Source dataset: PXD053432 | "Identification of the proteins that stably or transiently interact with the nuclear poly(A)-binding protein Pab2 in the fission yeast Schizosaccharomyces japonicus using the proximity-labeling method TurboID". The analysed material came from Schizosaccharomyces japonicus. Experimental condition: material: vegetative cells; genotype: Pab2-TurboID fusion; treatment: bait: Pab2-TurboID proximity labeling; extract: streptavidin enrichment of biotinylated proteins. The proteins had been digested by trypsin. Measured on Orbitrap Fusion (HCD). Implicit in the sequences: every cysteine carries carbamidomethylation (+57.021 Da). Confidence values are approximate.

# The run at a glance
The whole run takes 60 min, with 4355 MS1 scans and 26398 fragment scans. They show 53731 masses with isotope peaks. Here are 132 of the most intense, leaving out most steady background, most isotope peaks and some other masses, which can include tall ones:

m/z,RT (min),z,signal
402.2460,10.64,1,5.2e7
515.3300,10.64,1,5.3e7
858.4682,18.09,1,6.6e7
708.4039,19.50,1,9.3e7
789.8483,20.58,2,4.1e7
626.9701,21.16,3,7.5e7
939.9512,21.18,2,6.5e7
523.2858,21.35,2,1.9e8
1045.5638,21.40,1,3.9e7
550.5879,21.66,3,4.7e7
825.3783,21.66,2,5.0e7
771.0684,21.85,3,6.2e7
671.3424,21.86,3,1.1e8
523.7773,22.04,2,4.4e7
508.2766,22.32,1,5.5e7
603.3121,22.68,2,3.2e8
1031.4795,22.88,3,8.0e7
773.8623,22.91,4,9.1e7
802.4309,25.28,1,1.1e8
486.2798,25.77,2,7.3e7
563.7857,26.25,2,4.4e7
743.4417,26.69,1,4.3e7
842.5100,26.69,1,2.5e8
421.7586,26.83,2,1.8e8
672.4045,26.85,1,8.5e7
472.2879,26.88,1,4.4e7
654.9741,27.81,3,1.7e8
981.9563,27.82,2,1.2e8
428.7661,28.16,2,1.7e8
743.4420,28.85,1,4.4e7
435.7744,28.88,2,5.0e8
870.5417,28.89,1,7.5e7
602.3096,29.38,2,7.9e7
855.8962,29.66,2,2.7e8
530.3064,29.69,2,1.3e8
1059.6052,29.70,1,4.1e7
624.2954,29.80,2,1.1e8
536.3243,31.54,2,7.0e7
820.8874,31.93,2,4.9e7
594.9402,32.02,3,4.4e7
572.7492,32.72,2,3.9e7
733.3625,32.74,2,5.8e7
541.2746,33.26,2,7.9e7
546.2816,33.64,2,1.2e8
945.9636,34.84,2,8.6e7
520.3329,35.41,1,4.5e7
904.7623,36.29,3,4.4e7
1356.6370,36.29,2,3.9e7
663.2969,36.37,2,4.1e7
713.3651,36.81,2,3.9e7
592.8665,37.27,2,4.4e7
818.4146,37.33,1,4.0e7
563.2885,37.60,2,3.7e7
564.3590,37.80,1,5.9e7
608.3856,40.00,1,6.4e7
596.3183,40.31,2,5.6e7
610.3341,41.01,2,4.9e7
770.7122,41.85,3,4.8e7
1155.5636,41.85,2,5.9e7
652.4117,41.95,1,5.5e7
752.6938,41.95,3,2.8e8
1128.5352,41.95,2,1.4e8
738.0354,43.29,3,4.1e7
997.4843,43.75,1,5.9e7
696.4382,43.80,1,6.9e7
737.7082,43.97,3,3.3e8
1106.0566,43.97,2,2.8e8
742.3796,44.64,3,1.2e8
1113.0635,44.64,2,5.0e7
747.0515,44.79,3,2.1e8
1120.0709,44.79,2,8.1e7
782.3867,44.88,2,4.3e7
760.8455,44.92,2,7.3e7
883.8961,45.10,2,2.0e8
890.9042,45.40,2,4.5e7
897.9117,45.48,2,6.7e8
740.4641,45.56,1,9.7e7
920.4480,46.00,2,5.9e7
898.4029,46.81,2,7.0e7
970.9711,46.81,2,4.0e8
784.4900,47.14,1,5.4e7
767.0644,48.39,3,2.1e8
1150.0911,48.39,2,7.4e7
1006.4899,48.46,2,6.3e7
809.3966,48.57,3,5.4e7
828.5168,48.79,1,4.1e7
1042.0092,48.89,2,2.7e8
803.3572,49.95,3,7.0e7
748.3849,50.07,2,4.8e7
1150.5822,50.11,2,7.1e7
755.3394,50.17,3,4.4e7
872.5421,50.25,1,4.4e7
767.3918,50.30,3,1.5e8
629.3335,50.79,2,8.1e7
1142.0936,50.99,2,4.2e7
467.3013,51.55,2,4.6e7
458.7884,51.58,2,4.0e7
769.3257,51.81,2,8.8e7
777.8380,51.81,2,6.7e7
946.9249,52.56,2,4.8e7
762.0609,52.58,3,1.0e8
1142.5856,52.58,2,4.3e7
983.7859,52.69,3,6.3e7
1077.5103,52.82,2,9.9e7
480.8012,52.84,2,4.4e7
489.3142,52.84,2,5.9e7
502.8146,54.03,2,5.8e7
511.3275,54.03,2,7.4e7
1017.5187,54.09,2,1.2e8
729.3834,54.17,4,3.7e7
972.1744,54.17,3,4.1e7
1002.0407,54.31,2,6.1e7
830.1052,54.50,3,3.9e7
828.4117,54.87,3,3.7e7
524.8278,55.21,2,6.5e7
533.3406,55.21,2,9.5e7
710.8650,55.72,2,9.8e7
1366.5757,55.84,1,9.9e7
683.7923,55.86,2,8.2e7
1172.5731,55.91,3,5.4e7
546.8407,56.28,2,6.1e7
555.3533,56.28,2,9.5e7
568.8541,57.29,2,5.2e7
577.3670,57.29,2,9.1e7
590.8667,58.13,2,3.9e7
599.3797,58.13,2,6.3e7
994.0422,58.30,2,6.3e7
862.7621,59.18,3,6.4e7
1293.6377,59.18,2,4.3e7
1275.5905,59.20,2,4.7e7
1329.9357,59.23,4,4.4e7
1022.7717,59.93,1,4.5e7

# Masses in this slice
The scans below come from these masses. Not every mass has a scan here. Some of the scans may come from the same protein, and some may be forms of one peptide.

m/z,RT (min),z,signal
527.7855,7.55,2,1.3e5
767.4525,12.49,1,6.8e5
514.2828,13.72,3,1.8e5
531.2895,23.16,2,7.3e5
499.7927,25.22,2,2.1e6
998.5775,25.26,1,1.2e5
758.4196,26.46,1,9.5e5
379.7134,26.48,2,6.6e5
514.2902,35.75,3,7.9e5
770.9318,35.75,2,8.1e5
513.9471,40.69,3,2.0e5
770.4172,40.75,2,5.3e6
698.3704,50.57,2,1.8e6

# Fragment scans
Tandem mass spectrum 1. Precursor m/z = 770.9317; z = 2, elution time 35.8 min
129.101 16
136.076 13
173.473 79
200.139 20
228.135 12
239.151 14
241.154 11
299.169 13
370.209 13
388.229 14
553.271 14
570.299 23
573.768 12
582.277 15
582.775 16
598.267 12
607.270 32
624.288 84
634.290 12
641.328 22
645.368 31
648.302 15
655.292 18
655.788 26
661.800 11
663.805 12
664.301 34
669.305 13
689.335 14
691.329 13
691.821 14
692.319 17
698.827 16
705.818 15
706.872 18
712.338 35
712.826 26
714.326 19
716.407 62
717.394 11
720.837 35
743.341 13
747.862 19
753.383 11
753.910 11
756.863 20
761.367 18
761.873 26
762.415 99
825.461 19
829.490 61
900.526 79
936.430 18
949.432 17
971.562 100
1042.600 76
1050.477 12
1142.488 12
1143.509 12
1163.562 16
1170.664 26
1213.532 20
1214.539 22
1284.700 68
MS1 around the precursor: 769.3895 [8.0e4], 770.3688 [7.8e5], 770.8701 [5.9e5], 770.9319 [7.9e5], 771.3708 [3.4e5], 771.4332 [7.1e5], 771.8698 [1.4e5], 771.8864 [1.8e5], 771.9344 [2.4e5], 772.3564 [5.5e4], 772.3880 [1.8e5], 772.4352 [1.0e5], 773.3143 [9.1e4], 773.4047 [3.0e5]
Explained peaks:
388.23,y4+
645.37,y7+ +SAV
716.41,y8+ +A
829.49,y9+ +L
900.53,y10+ +A
971.56,y11+ +A
1042.60,y12+ +A
1170.66,y13+ +Q
1284.70,y14+ +N
570.30,b5+
641.33,b6+ +A
825.46,b8+ +AL
239.15,b2-H2O+
553.27,b5-NH3+
762.42,parent-NH3++
Sequence: KQNQAAALASAVAAAR (prob. 99%)
Protein: GYF domain-containing protein (mpd2, B6K087)

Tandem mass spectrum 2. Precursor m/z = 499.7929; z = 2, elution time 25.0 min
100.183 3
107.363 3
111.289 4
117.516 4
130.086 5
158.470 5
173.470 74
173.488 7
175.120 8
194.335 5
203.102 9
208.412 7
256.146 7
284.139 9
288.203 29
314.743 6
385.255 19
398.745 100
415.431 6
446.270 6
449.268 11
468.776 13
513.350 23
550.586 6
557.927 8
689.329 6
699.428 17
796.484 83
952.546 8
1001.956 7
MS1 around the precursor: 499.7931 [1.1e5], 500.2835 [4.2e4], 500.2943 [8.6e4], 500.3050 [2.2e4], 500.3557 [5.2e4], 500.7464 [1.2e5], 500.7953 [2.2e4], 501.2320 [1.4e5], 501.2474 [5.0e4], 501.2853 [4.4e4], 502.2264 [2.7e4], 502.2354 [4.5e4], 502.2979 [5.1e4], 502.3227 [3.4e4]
Explained peaks:
175.12,y1+ +R
288.20,y2+ +L
385.26,y3+ +P
513.35,y4+ +K
699.43,y5+ +W
796.48,y6+ +P
398.75,y6++
449.27,y7++ +T
203.10,b2+ +TT
256.15,internal-PW-CO
284.14,internal-PW
Sequence: TTPWKPLR (prob. 99%)
Protein: GYF domain-containing protein (mpd2, B6K087)

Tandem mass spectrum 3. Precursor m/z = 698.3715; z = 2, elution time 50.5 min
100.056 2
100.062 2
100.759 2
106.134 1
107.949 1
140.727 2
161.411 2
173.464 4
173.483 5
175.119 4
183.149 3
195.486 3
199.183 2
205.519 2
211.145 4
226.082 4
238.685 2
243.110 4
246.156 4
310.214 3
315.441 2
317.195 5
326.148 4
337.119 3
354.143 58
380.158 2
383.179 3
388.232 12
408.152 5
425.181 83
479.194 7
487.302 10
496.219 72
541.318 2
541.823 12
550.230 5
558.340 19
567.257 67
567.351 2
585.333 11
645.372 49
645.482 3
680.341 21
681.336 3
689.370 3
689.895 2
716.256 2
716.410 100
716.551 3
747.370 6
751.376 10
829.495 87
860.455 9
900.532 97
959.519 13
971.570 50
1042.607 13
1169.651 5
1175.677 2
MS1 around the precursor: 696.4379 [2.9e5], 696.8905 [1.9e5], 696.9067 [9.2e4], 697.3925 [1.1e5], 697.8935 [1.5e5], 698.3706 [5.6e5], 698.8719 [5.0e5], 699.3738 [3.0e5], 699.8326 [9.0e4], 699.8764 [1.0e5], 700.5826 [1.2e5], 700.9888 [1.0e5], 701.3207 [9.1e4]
Relative to scan 1, the neutral mass is about 145.12 Da lighter. The peaks in common include scan 1's y4+, y7+, y8+, y9+, y10+, y11+ and y12+. Shifted by that mass: scan 1's b5+ to 425.18 (b4+ here), b6+ to 496.22 (b5+ here), b8+ to 680.34 (b7+ here).
Explained peaks:
175.12,y1+ +R
246.16,y2+ +A
317.20,y3+ +A
388.23,y4+ +A
487.30,y5+ +V
558.34,y6+ +A
645.37,y7+ +S
716.41,y8+ +A
829.50,y9+ +L
900.53,y10+ +A
971.57,y11+ +A
1042.61,y12+ +A
226.08,b2+ +(pyro)-QN
354.14,b3+ +Q
425.18,b4+ +A
496.22,b5+ +A
567.26,b6+ +A
680.34,b7+ +L
751.38,b8+ +A
541.32,y6-NH3+
337.12,b3-NH3+
408.15,b4-NH3+
479.19,b5-NH3+
550.23,b6-NH3+
326.15,a3+
689.37,parent-H2O++
243.11,internal-NQ
Sequence: (pyro)-QNQAAALASAVAAAR (prob. 99%)
Protein: GYF domain-containing protein (mpd2, B6K087)

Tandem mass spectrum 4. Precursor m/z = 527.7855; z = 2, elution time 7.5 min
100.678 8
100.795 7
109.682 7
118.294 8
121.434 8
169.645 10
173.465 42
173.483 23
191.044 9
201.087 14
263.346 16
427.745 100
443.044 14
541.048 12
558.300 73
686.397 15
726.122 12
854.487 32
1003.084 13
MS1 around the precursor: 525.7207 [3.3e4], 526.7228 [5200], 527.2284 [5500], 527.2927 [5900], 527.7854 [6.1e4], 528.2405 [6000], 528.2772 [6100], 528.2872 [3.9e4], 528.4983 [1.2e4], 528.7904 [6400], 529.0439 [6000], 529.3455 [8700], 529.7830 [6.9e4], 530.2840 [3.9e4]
Explained peaks:
558.30,y5+
686.40,y6+ +K
854.49,y8+ +PA
427.75,y8++
201.09,b2+ +AE
Sequence: AEPAKPAQSR (prob. 90%)
Protein: GYF domain-containing protein (mpd2, B6K087)

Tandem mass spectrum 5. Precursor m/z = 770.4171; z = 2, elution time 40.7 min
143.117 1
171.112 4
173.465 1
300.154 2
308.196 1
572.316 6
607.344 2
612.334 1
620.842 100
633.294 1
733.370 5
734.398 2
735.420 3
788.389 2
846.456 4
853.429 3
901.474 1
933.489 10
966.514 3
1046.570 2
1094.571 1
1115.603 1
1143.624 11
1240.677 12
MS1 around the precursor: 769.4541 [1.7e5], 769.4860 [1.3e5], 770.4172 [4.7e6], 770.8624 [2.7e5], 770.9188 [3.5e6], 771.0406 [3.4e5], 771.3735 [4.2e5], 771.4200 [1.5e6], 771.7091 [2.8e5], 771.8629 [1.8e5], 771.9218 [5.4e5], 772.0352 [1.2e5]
Explained peaks:
733.37,y6+
846.46,y7+ +L
933.49,y8+ +S
1046.57,y9+ +I
1143.62,y10+ +P
572.32,y10++
1240.68,y11+ +P
620.84,y11++
171.11,b2+ +VA
300.15,b3+ +E
607.34,b6+ +PPI
612.33,y11-NH3++
143.12,a2+
308.20,internal-PPI
Sequence: VAEPPISLSEEIQK (prob. 99%)
Protein: GYF domain-containing protein (mpd2, B6K087)

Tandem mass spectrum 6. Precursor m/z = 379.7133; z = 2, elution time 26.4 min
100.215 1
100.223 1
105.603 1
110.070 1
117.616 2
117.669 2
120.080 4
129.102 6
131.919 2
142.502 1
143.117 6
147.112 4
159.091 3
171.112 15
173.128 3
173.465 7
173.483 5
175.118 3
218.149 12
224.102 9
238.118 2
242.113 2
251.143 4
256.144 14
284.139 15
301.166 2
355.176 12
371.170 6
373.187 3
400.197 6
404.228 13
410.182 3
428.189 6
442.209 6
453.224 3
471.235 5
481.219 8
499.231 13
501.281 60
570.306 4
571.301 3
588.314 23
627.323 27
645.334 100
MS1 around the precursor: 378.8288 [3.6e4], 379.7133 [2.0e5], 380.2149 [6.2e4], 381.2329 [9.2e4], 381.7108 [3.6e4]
Explained peaks:
147.11,y1+ +K
218.15,y2+ +A
404.23,y3+ +W
501.28,y4+ +P
251.14,y4++
588.31,y5+ +S
645.33,y6+ +G
171.11,b2+ +LG
129.10,y1-H2O+
570.31,y5-H2O+
627.32,y6-H2O+
143.12,a2+
224.10,internal-GSP-H2O
242.11,internal-GSP
256.14,internal-PW-CO
284.14,internal-PW
355.18,internal-PWA
371.17,internal-SPW
428.19,internal-GSPW
442.21,internal-SPWA
159.09,W immonium
Sequence: LGSPWAK (prob. 99%)
Protein: GYF domain-containing protein (mpd2, B6K087)

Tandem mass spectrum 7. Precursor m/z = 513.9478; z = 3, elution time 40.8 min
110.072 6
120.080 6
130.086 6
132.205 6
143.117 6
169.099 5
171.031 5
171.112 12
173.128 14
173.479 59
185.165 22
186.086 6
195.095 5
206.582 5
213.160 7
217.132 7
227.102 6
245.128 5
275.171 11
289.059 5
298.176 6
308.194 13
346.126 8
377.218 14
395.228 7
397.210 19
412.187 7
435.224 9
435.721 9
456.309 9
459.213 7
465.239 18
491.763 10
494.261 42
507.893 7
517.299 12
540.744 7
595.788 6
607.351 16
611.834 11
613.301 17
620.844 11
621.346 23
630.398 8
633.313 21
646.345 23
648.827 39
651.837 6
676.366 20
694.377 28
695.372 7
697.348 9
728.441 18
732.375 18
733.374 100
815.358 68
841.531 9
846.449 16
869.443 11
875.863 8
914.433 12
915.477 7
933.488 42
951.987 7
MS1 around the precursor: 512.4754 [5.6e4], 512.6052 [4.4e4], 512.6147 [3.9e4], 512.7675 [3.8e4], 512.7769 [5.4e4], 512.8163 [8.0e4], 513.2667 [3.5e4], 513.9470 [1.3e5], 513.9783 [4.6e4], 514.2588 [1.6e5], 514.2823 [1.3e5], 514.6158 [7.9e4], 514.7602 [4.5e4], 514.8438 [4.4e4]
Same neutral mass as scan 5, at another charge and at about the same time. The peaks in common include that scan's b2+, b6+, y6+, y7+, y8+ and y11++.
Explained peaks:
275.17,y2+ +QK
517.30,y4+ +EI
646.35,y5+ +E
733.37,y6+ +S
846.45,y7+ +L
933.49,y8+ +S
620.84,y11++ +PPI
171.11,b2+ +VA
397.21,b4+ +EP
494.26,b5+ +P
607.35,b6+ +I
694.38,b7+ +S
130.09,y1-NH3+
915.48,y8-H2O+
611.83,y11-H2O++
676.37,b7-H2O+
143.12,a2+
298.18,internal-PIS
346.13,internal-SEE
395.23,internal-PPIS
Sequence: VAEPPISLSEEIQK (prob. 99%)
Protein: GYF domain-containing protein (mpd2, B6K087)

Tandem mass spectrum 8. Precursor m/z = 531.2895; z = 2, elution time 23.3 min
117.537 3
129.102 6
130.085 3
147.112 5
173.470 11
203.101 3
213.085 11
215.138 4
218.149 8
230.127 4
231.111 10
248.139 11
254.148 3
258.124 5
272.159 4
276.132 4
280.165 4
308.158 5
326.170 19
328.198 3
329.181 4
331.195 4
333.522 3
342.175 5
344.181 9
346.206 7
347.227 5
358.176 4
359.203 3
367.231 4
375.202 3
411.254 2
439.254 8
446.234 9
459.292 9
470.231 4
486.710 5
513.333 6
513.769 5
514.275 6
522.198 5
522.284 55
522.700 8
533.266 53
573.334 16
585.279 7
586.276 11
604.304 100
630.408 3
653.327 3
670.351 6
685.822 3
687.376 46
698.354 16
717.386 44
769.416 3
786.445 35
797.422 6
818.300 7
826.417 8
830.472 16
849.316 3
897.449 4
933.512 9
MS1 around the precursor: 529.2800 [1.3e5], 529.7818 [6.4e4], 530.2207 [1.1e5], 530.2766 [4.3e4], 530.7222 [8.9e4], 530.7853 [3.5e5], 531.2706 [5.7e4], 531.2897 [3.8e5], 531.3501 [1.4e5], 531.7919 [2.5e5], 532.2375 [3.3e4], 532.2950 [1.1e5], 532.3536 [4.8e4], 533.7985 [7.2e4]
Explained peaks:
147.11,y1+ +K
218.15,y2+ +A
346.21,y3+ +Q
459.29,y4+ +I
573.33,y5+ +N
687.38,y6+ +N
786.45,y7+ +V
933.51,y8+ +F
276.13,b2+ +QF
375.20,b3+ +V
129.10,y1-H2O+
130.09,y1-NH3+
328.20,y3-H2O+
329.18,y3-NH3+
670.35,y6-NH3+
769.42,y7-NH3+
258.12,b2-H2O+
358.18,b3-NH3+
585.28,b5-H2O+
698.35,b6-H2O+
826.42,b7-H2O+
897.45,b8-H2O+
248.14,a2+
522.28,parent-H2O++
342.18,internal-NNI
470.23,internal-NNIQ
Sequence: QFVNNIQAK (prob. 99%)
Protein: GYF domain-containing protein (mpd2, B6K087)
Probably co-isolated: ETLLASSPSR, charge 2, m/z 530.79; its peaks: b3+ 344.18, y3+ 359.20, y4+ 446.23, y5+ 533.27, y6+ 604.30, y7+ 717.39, y8+ 830.47

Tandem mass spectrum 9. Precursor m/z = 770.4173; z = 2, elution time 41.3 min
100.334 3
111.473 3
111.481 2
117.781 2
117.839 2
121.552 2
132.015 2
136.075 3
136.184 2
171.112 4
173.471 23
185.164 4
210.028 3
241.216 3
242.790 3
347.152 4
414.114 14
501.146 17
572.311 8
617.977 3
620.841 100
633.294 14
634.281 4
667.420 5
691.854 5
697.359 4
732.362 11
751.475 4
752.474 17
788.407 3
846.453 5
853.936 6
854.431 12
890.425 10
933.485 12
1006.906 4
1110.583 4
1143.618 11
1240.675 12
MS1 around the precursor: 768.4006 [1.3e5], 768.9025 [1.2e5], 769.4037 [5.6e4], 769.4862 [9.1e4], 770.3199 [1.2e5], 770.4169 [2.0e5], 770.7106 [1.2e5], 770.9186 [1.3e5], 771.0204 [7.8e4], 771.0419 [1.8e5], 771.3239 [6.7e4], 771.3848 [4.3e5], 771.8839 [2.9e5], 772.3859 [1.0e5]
Same precursor as scan 5. Recurring here: scan 5's b2+, y7+, y8+, y10+, y10++, y11+ and y11++.
Explained peaks:
846.45,y7+
933.49,y8+ +S
1143.62,y10+ +PI
572.31,y10++
1240.68,y11+ +P
620.84,y11++
171.11,b2+ +VA
Sequence: VAEPPISLSEEIQK (prob. 90%)
Protein: GYF domain-containing protein (mpd2, B6K087)

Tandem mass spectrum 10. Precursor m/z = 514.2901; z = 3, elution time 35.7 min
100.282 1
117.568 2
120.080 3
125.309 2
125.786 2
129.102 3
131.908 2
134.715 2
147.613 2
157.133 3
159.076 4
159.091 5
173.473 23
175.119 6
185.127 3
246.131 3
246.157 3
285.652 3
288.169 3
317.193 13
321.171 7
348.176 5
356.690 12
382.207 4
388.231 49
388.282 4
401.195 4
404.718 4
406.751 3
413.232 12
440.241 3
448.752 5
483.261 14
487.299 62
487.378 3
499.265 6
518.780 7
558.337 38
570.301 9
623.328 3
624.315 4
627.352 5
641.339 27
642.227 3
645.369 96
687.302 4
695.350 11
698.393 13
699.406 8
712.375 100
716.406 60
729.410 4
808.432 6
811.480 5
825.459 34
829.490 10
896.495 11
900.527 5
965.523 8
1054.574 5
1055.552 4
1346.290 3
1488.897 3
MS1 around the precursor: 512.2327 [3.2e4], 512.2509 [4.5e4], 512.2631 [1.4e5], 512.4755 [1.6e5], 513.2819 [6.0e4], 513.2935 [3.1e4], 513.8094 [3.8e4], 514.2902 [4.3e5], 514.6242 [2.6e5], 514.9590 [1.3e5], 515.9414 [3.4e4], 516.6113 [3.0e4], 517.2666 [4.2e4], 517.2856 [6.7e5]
The same neutral mass as scan 1, in a different charge state and at about the same time. Recurring here: that scan's b5+, b6+, b8+, y4+, y7+, y8+, y9+ and y10+.
Explained peaks:
175.12,y1+ +R
246.16,y2+ +A
317.19,y3+ +A
388.23,y4+ +A
487.30,y5+ +V
558.34,y6+ +A
645.37,y7+ +S
716.41,y8+ +A
829.49,y9+ +L
900.53,y10+ +A
499.27,b4+
570.30,b5+ +A
285.65,b5++
641.34,b6+ +A
321.17,b6++
712.38,b7+ +A
356.69,b7++
825.46,b8+ +L
413.23,b8++
896.50,b9+ +A
448.75,b9++
1054.57,b11+ +SA
627.35,y7-H2O+
698.39,y8-H2O+
811.48,y9-H2O+
120.08,b2-H2O++
623.33,b6-H2O+
624.32,b6-NH3+
695.35,b7-NH3+
348.18,b7-NH3++
808.43,b8-NH3+
404.72,b8-NH3++
440.24,b9-NH3++
965.52,b10-H2O+
483.26,b10-H2O++
518.78,b11-H2O++
157.13,internal-AL-CO
159.08,internal-AS
185.13,internal-AL
Sequence: KQNQAAALASAVAAAR (prob. 99%)
Protein: GYF domain-containing protein (mpd2, B6K087)

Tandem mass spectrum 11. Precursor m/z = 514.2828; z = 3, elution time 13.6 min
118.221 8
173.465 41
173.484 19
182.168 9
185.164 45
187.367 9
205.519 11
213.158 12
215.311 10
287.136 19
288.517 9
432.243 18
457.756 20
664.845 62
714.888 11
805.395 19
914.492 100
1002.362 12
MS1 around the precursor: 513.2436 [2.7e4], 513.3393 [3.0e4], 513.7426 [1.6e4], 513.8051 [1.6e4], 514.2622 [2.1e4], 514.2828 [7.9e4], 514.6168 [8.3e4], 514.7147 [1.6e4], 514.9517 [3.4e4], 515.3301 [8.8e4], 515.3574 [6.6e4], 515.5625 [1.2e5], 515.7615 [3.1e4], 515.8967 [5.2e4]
Explained peaks:
432.24,y4+
914.49,y8+
457.76,y8++
664.85,y12++
213.16,b2+ +LV
185.16,a2+
287.14,internal-TNA
Sequence: LVTNAQPQEKPTSK (prob. 60%); or other (prob. 40%)
Protein: GYF domain-containing protein (mpd2, B6K087), if the peptide is right

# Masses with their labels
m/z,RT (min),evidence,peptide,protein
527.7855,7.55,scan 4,AEPAKPAQSR,mpd2
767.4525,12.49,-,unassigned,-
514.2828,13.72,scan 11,LVTNAQPQEKPTSK (uncertain),"mpd2, if the peptide is right"
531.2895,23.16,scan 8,QFVNNIQAK,mpd2
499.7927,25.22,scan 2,TTPWKPLR,mpd2
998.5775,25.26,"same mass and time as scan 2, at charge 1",TTPWKPLR,mpd2
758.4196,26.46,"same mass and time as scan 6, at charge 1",LGSPWAK,mpd2
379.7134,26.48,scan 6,LGSPWAK,mpd2
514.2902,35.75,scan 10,KQNQAAALASAVAAAR,mpd2
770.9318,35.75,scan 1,KQNQAAALASAVAAAR,mpd2
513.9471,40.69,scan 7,VAEPPISLSEEIQK,mpd2
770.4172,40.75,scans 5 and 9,VAEPPISLSEEIQK,mpd2
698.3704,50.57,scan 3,(pyro)-QNQAAALASAVAAAR,mpd2

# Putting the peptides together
- Scans 1, 2, 3, 4, 5, 6, 7, 8, 9 and 10: 7 peptides of GYF domain-containing protein (mpd2, B6K087). These scans cover residues 550-558, 587-594, 616-646 and 656-671 of its 943 residues. Scan 11 may belong here too.